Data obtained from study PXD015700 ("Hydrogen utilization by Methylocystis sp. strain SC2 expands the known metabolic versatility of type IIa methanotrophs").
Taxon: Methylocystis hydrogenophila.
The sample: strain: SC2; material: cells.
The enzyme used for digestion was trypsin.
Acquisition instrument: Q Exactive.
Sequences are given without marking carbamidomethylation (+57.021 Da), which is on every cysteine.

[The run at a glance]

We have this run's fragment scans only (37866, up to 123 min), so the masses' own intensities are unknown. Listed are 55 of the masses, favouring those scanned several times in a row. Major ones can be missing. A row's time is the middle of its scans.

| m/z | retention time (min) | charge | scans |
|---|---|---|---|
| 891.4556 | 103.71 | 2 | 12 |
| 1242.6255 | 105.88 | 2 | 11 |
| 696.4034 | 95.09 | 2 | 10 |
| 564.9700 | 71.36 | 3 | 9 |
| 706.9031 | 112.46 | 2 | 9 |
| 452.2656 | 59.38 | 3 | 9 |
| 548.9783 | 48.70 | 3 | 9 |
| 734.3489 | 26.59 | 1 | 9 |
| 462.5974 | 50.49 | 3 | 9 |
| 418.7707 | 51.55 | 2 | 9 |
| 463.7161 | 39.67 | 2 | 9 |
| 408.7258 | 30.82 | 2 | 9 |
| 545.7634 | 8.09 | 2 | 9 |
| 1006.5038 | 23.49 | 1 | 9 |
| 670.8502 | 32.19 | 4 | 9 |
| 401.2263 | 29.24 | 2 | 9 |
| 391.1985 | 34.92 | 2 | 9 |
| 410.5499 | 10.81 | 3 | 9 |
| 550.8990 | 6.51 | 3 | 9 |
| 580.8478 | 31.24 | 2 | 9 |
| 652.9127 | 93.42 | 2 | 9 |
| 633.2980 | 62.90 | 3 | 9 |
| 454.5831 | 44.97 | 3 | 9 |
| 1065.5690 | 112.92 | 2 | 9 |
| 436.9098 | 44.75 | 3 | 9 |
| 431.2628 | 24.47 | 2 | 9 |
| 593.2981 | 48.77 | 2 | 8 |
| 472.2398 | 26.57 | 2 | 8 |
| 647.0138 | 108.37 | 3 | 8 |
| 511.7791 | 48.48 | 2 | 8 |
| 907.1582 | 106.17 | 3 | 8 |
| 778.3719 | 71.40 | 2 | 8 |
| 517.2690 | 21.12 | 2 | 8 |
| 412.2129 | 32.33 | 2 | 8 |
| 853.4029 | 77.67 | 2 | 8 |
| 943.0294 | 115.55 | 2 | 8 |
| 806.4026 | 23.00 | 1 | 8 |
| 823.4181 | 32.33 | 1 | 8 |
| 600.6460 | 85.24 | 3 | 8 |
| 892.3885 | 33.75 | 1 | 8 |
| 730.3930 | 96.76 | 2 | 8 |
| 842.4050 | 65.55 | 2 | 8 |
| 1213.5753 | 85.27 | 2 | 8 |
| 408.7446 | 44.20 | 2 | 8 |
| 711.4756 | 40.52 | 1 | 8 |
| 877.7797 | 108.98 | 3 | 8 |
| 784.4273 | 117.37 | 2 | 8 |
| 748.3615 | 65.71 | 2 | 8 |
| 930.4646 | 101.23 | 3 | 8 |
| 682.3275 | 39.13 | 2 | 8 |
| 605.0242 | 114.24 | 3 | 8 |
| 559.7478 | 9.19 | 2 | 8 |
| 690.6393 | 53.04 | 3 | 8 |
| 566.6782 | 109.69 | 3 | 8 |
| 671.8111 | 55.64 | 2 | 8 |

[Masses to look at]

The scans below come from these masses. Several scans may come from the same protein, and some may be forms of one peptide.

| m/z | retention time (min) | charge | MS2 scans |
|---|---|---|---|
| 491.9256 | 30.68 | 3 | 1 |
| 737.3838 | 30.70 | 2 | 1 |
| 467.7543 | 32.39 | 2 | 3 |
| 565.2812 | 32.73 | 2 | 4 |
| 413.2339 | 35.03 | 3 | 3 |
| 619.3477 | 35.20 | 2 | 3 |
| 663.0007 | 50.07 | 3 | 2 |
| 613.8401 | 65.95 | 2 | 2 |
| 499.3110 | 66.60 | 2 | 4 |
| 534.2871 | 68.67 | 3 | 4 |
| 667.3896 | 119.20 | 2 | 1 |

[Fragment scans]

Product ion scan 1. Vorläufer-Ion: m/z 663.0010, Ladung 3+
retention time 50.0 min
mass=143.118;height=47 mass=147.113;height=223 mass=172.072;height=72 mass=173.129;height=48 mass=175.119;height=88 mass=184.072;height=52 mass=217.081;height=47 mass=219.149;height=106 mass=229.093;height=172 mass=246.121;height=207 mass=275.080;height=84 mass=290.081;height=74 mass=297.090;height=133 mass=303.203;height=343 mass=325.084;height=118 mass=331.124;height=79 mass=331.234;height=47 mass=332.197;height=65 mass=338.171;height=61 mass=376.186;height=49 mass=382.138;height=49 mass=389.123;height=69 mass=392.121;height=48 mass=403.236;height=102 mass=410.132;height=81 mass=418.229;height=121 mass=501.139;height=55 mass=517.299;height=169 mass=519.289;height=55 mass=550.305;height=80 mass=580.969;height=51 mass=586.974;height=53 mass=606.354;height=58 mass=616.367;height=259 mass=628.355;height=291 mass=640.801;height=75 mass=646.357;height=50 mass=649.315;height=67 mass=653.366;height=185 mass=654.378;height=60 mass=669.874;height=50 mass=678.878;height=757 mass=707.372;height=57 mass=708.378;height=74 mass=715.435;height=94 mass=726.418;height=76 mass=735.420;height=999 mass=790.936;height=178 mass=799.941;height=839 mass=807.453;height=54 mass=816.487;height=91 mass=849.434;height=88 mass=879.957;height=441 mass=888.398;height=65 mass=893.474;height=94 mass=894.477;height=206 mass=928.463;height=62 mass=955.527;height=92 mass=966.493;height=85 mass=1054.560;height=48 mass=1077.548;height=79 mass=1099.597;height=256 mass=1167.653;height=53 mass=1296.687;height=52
Fragment annotation: [(147.113, "y1"), (172.072, "int GN"), (229.093, "b3"), (275.080, "int NC"), (290.081, "int CE"), (303.203, "y3"), (389.123, "b4"), (418.229, "y4"), (501.139, "b5-NH3"), (517.299, "y5"), (550.305, "y11(2+)"), (586.974, "y16(3+)"), (616.367, "y6"), (669.874, "y13-H2O(2+)"), (678.878, "y13(2+)"), (715.435, "y7"), (726.418, "y14-H2O(2+)"), (735.420, "y14(2+)"), (790.936, "y15-H2O(2+)"), (799.941, "y15(2+)"), (816.487, "y8"), (879.957, "y16(2+)"), (888.398, "b8"), (928.463, "y17-NH3(2+)"), (1099.597, "y11")]
Sequences that fit:
1. GGNCELT(fo)KPGETVVVDGVK [85%]
Source protein: proton-translocating NAD(P)(+) transhydrogenase (F7D13_11055, A0ABX6EIP5, Methylocystis rosea)

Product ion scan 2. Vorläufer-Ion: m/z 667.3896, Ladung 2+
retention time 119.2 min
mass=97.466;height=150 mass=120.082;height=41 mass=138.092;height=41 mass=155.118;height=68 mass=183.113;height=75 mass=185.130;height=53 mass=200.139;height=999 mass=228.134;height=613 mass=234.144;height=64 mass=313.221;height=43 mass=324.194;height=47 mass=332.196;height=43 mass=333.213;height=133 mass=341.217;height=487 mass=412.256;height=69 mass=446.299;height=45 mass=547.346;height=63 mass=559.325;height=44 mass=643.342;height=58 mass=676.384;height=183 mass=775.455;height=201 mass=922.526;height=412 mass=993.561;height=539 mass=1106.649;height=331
Fragment annotation: [(120.082, "imm. F"), (185.130, "int LA"), (200.139, "a2"), (228.134, "b2"), (234.144, "y2"), (313.221, "a3"), (324.194, "b3-NH3"), (332.196, "int LAF"), (333.213, "y3"), (341.217, "b3"), (412.256, "b4"), (446.299, "y4"), (547.346, "y5"), (559.325, "b5"), (676.384, "y6"), (775.455, "y7"), (922.526, "y8"), (993.561, "y9"), (1106.649, "y10")]
Sequences that fit:
1. NLLAFVETLVSK [99%]
Source protein: proton-translocating NAD(P)(+) transhydrogenase (F7D13_11055, A0ABX6EIP5, Methylocystis rosea)

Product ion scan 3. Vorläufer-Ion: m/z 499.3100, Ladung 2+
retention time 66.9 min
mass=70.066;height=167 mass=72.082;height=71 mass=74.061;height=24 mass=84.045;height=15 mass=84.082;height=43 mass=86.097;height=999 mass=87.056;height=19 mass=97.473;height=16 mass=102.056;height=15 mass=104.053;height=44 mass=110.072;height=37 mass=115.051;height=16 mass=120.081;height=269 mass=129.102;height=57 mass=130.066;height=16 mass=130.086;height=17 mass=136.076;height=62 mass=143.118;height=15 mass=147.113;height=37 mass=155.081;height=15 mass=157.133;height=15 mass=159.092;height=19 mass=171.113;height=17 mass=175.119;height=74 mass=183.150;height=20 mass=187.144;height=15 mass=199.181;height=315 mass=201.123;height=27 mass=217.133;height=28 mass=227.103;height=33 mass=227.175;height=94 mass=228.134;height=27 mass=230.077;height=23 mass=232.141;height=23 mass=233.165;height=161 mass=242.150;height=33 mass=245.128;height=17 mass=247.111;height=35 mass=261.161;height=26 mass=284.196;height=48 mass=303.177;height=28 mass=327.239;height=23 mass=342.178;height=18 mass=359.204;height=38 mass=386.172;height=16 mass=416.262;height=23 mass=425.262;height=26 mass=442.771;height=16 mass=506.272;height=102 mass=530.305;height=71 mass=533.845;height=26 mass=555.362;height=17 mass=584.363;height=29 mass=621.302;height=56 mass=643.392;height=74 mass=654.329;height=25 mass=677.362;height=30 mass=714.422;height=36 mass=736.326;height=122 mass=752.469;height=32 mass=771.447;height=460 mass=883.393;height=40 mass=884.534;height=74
Fragment annotation: [(86.097, "imm. L/I"), (87.056, "imm. N"), (143.118, "int LG-CO"), (171.113, "int LG"), (175.119, "y1"), (199.181, "a2"), (227.175, "b2"), (228.134, "int LN"), (232.141, "y2"), (242.150, "int LGA"), (284.196, "b3"), (303.177, "y3"), (416.262, "y4"), (442.771, "y9(2+)"), (530.305, "y5"), (643.392, "y6"), (714.422, "y7"), (771.447, "y8"), (884.534, "y9")]
Sequences that fit:
1. ILGALNLAGR [99%]
Source protein: proton-translocating NAD(P)(+) transhydrogenase (F7D13_11055, A0ABX6EIP5, Methylocystis rosea)

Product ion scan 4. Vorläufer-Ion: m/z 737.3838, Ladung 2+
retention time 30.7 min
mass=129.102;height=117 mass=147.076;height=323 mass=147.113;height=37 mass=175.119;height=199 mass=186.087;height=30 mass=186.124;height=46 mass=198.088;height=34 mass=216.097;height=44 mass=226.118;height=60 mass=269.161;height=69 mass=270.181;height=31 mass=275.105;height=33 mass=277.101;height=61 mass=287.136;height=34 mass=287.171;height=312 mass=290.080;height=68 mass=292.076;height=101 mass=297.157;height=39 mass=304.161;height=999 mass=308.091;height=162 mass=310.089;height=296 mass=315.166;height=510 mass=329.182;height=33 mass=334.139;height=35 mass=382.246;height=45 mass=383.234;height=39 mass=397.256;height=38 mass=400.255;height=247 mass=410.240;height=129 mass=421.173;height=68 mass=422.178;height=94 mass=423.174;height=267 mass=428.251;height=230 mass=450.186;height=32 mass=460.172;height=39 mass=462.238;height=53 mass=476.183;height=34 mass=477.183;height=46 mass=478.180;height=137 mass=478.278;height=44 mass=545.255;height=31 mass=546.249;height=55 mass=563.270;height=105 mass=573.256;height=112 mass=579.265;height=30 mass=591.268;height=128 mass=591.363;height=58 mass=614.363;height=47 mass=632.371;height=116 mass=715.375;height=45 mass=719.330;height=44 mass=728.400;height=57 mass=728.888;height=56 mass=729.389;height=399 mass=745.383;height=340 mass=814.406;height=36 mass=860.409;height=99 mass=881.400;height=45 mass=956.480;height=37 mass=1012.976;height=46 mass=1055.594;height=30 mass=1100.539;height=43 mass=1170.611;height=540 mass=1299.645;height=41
Fragment annotation: [(175.119, "y1"), (226.118, "b3-H2O"), (270.181, "int AVV"), (287.136, "y2-NH3"), (304.161, "y2"), (614.363, "b6"), (729.389, "b7"), (745.383, "y7"), (860.409, "y8"), (1100.539, "y10-NH3"), (1170.611, "b12"), (1299.645, "b13")]
Sequences that fit:
1. ATALTRDGAVVDER [90%]
Source protein: proton-translocating NAD(P)(+) transhydrogenase (F7D13_11055, A0ABX6EIP5, Methylocystis rosea)

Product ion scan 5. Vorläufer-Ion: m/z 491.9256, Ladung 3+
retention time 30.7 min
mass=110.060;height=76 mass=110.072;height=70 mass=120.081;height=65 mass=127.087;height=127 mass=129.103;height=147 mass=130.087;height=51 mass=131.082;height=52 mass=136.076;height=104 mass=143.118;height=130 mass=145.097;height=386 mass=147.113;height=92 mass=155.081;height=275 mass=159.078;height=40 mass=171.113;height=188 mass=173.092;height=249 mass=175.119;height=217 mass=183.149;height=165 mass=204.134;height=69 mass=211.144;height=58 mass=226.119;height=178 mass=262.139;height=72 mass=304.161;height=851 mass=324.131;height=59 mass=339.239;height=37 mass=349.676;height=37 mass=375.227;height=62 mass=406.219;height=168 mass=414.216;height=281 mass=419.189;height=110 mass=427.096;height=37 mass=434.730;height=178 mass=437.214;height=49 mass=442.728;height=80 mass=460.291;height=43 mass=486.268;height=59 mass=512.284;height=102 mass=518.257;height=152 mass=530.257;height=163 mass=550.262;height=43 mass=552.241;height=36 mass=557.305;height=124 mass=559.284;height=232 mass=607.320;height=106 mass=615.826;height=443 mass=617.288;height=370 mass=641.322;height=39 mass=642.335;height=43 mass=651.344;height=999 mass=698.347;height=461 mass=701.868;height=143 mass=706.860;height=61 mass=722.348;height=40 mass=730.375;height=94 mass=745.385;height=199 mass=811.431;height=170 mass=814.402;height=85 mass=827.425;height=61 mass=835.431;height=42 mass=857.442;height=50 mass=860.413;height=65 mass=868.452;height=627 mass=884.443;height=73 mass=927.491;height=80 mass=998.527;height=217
The same neutral mass as scan 4, at another charge and at about the same time. Recurring here: scan 4's y1, y2, y7 and y8.
Fragment annotation: [(145.097, "a2"), (155.081, "b2-H2O"), (173.092, "b2"), (175.119, "y1"), (226.119, "b3-H2O"), (304.161, "y2"), (419.189, "y3"), (486.268, "int LTRD"), (518.257, "y4"), (559.284, "y10(2+)"), (615.826, "y11(2+)"), (641.322, "b13-H2O(2+)"), (642.335, "y12-H2O(2+)"), (651.344, "y12(2+)"), (701.868, "y13(2+)"), (745.385, "y7"), (857.442, "b9"), (860.413, "y8")]
Sequences that fit:
1. ATALTRDGAVVDER [99%]
Source protein: proton-translocating NAD(P)(+) transhydrogenase (F7D13_11055, A0ABX6EIP5, Methylocystis rosea)
Further peaks fit a co-eluting peptide: IGIGEHIDK, charge 2, m/z 491.27; its peaks: y1 147.113, b2 171.113, y2 262.139, y3 375.227, y4 512.284, b6 607.320, y6 698.347, y7 811.431, b8 835.431, y8 868.452

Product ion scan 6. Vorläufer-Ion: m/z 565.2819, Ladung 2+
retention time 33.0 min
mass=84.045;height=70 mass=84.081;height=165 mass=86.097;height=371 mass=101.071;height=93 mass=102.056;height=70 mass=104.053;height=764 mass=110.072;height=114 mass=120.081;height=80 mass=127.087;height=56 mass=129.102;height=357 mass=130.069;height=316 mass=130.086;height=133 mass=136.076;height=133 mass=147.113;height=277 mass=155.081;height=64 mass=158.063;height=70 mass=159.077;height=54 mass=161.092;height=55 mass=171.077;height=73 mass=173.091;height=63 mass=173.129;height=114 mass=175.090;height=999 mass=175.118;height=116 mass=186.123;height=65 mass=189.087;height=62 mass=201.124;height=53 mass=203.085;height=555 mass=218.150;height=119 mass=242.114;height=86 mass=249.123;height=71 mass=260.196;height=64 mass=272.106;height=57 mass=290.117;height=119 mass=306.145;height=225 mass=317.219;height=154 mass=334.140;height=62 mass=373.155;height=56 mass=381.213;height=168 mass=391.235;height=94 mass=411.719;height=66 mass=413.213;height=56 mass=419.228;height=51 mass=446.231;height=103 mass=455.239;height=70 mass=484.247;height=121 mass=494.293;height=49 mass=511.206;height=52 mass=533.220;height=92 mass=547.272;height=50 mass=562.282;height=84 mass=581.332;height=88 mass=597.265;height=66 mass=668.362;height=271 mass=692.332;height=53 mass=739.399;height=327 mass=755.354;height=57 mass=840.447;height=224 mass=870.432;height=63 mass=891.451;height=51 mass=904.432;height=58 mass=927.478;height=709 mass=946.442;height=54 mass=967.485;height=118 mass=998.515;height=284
Fragment annotation: [(84.081, "imm. K-NH3"), (86.097, "imm. L/I"), (104.053, "imm. M"), (129.102, "y1-H2O"), (130.086, "y1-NH3"), (136.076, "imm. Y"), (147.113, "y1"), (155.081, "int TA-H2O"), (159.077, "int AS"), (161.092, "int ST-CO"), (171.077, "int ST-H2O"), (173.091, "int TA"), (175.090, "a2"), (189.087, "int ST"), (201.124, "y2-NH3"), (203.085, "b2"), (218.150, "y2"), (272.106, "b3-H2O"), (290.117, "b3"), (373.155, "b4-H2O"), (381.213, "y3"), (411.719, "y8-H2O(2+)"), (455.239, "y9-H2O(2+)"), (494.293, "y4"), (581.332, "y5"), (668.362, "y6"), (739.399, "y7"), (840.447, "y8"), (927.478, "y9"), (998.515, "y10")]
Sequences that fit:
1. MASTASSLYAK [99%]
Source protein: proton-translocating NAD(P)(+) transhydrogenase (F7D13_11055, A0ABX6EIP5, Methylocystis rosea)

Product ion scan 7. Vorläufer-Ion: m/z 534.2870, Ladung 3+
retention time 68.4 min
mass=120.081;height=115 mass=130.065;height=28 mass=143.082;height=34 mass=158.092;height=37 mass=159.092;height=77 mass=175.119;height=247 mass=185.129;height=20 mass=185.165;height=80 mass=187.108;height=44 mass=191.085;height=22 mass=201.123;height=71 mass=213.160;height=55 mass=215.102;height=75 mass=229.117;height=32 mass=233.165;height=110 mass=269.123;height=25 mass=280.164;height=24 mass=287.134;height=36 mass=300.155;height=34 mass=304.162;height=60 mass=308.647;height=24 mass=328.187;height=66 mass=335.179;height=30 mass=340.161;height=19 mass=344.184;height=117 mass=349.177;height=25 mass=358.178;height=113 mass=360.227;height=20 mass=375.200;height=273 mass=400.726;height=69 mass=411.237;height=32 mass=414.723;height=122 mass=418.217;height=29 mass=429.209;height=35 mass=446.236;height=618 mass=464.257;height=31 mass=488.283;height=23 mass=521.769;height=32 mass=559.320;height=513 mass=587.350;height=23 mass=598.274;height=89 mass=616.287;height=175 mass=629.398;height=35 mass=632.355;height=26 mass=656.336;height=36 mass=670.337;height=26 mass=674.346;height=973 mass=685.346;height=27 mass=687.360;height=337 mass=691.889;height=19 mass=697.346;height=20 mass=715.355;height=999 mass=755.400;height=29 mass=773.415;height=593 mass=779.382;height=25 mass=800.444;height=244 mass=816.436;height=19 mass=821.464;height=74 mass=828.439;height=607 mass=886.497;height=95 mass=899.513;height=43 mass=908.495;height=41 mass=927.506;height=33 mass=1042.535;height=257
Fragment annotation: [(143.082, "int AA"), (158.092, "y1-NH3"), (175.119, "y1"), (185.129, "int LA"), (185.165, "int VI-CO"), (187.108, "int SV"), (191.085, "a2"), (201.123, "int DL-CO"), (213.160, "int VI"), (215.102, "int VD"), (229.117, "int DL"), (280.164, "y5(2+)"), (287.134, "y2-NH3"), (300.155, "int DLA"), (304.162, "y2"), (308.647, "b6(2+)"), (328.187, "int IVD"), (349.177, "b7-H2O(2+)"), (358.178, "b7(2+)"), (375.200, "y3"), (414.723, "b8(2+)"), (429.209, "y4-NH3"), (446.236, "y4"), (464.257, "b9(2+)"), (521.769, "b10(2+)"), (559.320, "y5"), (598.274, "b6-H2O"), (616.287, "b6"), (656.336, "y6-H2O"), (674.346, "y6"), (687.360, "a7"), (691.889, "y13(2+)"), (697.346, "b7-H2O"), (715.355, "b7"), (755.400, "y7-H2O"), (773.415, "y7"), (800.444, "a8"), (828.439, "b8"), (886.497, "y8"), (899.513, "a9"), (927.506, "b9"), (1042.535, "b10")]
Sequences that fit:
1. SMRPGSVIVDLAAER [85%]
2. AM(ox)RPGSVIVDLAAER [15%]
The evidence is split between these peptides.
Source protein: proton-translocating NAD(P)(+) transhydrogenase (F7D13_11055, A0ABX6EIP5, Methylocystis rosea)
Further peaks fit a co-eluting peptide: FISGTWSPHVALER, charge 3, m/z 533.95; its peaks: y4 488.283, y5 587.350, y7 821.464, y8 908.495

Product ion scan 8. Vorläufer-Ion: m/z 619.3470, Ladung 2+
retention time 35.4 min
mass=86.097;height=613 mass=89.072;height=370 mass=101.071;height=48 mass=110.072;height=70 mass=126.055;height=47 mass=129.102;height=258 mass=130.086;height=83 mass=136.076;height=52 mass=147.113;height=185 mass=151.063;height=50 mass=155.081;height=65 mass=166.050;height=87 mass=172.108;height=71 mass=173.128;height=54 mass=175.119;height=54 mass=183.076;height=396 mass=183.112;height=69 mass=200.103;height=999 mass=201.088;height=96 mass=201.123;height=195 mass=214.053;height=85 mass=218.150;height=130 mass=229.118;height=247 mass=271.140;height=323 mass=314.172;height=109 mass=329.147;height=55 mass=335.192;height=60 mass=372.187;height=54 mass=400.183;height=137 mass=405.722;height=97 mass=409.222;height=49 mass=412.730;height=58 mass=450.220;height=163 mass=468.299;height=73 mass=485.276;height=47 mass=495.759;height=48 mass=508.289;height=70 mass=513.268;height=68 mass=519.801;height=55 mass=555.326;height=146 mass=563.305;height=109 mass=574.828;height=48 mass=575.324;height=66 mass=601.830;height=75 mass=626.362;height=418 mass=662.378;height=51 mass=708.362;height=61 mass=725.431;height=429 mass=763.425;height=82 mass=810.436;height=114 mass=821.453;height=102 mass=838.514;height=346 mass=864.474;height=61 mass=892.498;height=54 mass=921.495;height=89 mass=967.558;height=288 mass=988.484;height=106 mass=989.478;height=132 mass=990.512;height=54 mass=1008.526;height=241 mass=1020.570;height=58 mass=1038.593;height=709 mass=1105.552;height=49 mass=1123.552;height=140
Fragment annotation: [(86.097, "imm. L/I"), (101.071, "imm. Q"), (110.072, "imm. H"), (129.102, "y1-H2O"), (130.086, "y1-NH3"), (147.113, "y1"), (172.108, "a2"), (183.076, "b2-NH3"), (200.103, "b2"), (201.088, "int AE"), (201.123, "y2-NH3"), (218.150, "y2"), (271.140, "b3"), (314.172, "int AEL"), (329.147, "int QAE"), (372.187, "a4"), (400.183, "b4"), (409.222, "int AAH(ox)I"), (513.268, "b5"), (519.801, "y10(2+)"), (555.326, "y5"), (574.828, "y11-H2O(2+)"), (575.324, "y11-H2O(2+) 13C"), (626.362, "y6"), (725.431, "y7"), (838.514, "y8"), (967.558, "y9"), (1038.593, "y10")]
Sequences that fit:
1. AQAELVAAH(ox)IAK [65%]
Source protein: proton-translocating NAD(P)(+) transhydrogenase (F7D13_11055, A0ABX6EIP5, Methylocystis rosea), if the peptide is right

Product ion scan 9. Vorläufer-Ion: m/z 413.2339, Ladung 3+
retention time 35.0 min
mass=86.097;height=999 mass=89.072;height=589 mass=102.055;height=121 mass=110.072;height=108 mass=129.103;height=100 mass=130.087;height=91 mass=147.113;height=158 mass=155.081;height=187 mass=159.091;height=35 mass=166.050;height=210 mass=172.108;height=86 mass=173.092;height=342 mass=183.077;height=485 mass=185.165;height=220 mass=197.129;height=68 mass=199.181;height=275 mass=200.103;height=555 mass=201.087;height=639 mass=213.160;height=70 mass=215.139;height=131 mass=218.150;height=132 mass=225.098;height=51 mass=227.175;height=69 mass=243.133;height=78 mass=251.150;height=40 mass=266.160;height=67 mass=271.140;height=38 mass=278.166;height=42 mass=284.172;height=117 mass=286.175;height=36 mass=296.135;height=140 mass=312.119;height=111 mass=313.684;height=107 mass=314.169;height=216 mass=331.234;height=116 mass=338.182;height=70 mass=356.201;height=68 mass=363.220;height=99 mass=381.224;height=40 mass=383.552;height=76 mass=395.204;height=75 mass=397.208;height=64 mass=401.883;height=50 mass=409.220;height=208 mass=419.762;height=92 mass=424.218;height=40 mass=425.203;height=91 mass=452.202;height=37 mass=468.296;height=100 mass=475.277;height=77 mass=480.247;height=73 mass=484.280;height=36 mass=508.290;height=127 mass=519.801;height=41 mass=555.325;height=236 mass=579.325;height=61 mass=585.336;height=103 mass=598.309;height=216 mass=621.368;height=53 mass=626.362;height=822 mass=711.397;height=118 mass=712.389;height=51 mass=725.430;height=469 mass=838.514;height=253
Fragment annotation: [(86.097, "imm. L/I"), (102.055, "imm. E"), (110.072, "imm. H"), (129.103, "y1-H2O"), (130.087, "y1-NH3"), (147.113, "y1"), (172.108, "a2"), (173.092, "int AE-CO"), (183.077, "b2-NH3"), (185.165, "int LV-CO"), (200.103, "b2"), (201.087, "int AE"), (213.160, "int LV"), (215.139, "int EL-CO"), (218.150, "y2"), (225.098, "int AH(ox)"), (243.133, "int EL"), (271.140, "b3"), (278.166, "y5(2+)"), (296.135, "int AAH(ox)"), (313.684, "y6(2+)"), (314.169, "int AEL"), (331.234, "y3"), (338.182, "int AH(ox)I"), (363.220, "y7(2+)"), (395.204, "int VAAH(ox)"), (409.220, "int AAH(ox)I"), (419.762, "y8(2+)"), (475.277, "y9-H2O(2+)"), (519.801, "y10(2+)"), (555.325, "y5"), (626.362, "y6"), (725.430, "y7"), (838.514, "y8")]
Sequences that fit:
1. AQAELVAAH(ox)IAK [50%]
Source protein: proton-translocating NAD(P)(+) transhydrogenase (F7D13_11055, A0ABX6EIP5, Methylocystis rosea), if the peptide is right

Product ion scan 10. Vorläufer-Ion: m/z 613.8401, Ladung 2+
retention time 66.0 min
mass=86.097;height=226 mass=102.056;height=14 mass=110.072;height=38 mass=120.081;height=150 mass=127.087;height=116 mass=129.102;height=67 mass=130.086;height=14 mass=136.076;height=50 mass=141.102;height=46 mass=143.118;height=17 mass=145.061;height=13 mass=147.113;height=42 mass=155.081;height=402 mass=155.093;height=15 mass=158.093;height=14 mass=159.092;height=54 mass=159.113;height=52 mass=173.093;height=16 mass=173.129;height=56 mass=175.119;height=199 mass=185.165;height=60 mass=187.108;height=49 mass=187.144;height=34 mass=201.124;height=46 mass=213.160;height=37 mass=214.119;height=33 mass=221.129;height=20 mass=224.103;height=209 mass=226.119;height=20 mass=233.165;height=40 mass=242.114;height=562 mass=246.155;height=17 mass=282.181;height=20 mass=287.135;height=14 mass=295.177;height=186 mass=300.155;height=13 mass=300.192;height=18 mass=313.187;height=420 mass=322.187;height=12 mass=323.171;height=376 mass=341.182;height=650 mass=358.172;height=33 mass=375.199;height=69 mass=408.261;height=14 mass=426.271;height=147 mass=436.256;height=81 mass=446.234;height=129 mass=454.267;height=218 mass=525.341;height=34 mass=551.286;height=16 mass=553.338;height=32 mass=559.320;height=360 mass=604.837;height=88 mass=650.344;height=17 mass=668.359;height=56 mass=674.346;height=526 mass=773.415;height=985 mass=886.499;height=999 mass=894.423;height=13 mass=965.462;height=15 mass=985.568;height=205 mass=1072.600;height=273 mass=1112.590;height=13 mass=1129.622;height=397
Relative to scan 7, this peptide measures about 374.17 Da lighter. Recurring here: that scan's y1, y3, y4, y5, y6, y7 and y8. Moved by the same mass: that scan's b6 to 242.114 (b3 here), b7 to 341.182 (b4 here), b8 to 454.267 (b5 here), b9 to 553.338 (b6 here), b10 to 668.359 (b7 here).
Fragment annotation: [(86.097, "imm. L/I"), (102.056, "imm. E"), (127.087, "a2"), (145.061, "int GS"), (155.081, "b2"), (158.093, "y1-NH3"), (159.113, "int SV-CO"), (175.119, "y1"), (185.165, "int VI-CO"), (187.108, "int SV"), (213.160, "int VI"), (214.119, "a3"), (224.103, "b3-H2O"), (242.114, "b3"), (282.181, "int SVI-H2O"), (287.135, "y2-NH3"), (300.155, "int DLA"), (300.192, "int SVI"), (313.187, "a4"), (323.171, "b4-H2O"), (341.182, "b4"), (358.172, "y3-NH3"), (375.199, "y3"), (426.271, "a5"), (436.256, "b5-H2O"), (446.234, "y4"), (454.267, "b5"), (525.341, "a6"), (553.338, "b6"), (559.320, "y5"), (604.837, "precursor-H2O(2+)"), (668.359, "b7"), (674.346, "y6"), (773.415, "y7"), (886.499, "y8"), (985.568, "y9"), (1072.600, "y10"), (1112.590, "y11-NH3"), (1129.622, "y11")]
Sequences that fit:
1. PGSVIVDLAAER [99%]
Source protein: proton-translocating NAD(P)(+) transhydrogenase (F7D13_11055, A0ABX6EIP5, Methylocystis rosea)

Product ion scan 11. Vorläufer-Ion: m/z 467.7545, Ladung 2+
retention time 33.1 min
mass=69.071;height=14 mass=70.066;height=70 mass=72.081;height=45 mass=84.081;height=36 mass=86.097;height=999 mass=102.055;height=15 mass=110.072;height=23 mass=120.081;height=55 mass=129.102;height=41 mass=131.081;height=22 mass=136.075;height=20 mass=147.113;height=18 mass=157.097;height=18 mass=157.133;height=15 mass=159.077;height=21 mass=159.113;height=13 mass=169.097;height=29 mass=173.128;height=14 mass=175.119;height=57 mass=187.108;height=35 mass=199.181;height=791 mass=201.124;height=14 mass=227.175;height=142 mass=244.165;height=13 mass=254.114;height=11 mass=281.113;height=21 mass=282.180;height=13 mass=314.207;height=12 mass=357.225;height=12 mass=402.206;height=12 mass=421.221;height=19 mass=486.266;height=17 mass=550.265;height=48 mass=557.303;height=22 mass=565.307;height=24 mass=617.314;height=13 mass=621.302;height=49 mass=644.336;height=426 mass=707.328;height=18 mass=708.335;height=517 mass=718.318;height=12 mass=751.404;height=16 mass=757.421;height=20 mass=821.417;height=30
Fragment annotation: [(72.081, "imm. V"), (86.097, "imm. L/I"), (102.055, "imm. E"), (131.081, "int SA-CO"), (159.077, "int SA"), (173.128, "int IS-CO"), (175.119, "y1"), (199.181, "a2"), (201.124, "int IS"), (227.175, "b2"), (314.207, "b3"), (357.225, "y3-CH4SO"), (402.206, "y7-H2O(2+)"), (421.221, "y3"), (486.266, "y4-CH4SO"), (550.265, "y4"), (557.303, "y5-CH4SO"), (621.302, "y5"), (644.336, "y6-CH4SO"), (708.335, "y6"), (757.421, "y7-CH4SO"), (821.417, "y7")]
Sequences that fit:
1. LISAEM(ox)VR [99%]
Source protein: proton-translocating NAD(P)(+) transhydrogenase (F7D13_11055, A0ABX6EIP5, Methylocystis rosea)

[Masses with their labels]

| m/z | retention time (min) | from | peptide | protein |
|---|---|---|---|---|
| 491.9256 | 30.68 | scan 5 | ATALTRDGAVVDER | proton-translocating NAD(P)(+) transhydrogenase (A0ABX6EIP5) |
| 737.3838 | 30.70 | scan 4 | ATALTRDGAVVDER | proton-translocating NAD(P)(+) transhydrogenase (A0ABX6EIP5) |
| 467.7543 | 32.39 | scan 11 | LISAEM(ox)VR | proton-translocating NAD(P)(+) transhydrogenase (A0ABX6EIP5) |
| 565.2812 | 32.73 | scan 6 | MASTASSLYAK | proton-translocating NAD(P)(+) transhydrogenase (A0ABX6EIP5) |
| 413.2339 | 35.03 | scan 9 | AQAELVAAH(ox)IAK (uncertain) | proton-translocating NAD(P)(+) transhydrogenase (A0ABX6EIP5), if the peptide is right |
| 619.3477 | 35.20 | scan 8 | AQAELVAAH(ox)IAK (uncertain) | proton-translocating NAD(P)(+) transhydrogenase (A0ABX6EIP5), if the peptide is right |
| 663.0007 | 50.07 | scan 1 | GGNCELT(fo)KPGETVVVDGVK | proton-translocating NAD(P)(+) transhydrogenase (A0ABX6EIP5) |
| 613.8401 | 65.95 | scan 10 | PGSVIVDLAAER | proton-translocating NAD(P)(+) transhydrogenase (A0ABX6EIP5) |
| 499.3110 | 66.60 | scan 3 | ILGALNLAGR | proton-translocating NAD(P)(+) transhydrogenase (A0ABX6EIP5) |
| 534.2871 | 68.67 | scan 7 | SMRPGSVIVDLAAER | proton-translocating NAD(P)(+) transhydrogenase (A0ABX6EIP5) |
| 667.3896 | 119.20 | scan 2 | NLLAFVETLVSK | proton-translocating NAD(P)(+) transhydrogenase (A0ABX6EIP5) |

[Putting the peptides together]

- Scans 1, 2, 3, 4, 5, 6, 7, 10 and 11: 8 peptides of proton-translocating NAD(P)(+) transhydrogenase (F7D13_11055, A0ABX6EIP5, Methylocystis rosea). These scans cover residues 270-344 and 360-373 of its 375 residues. Scans 8 and 9 may belong here too.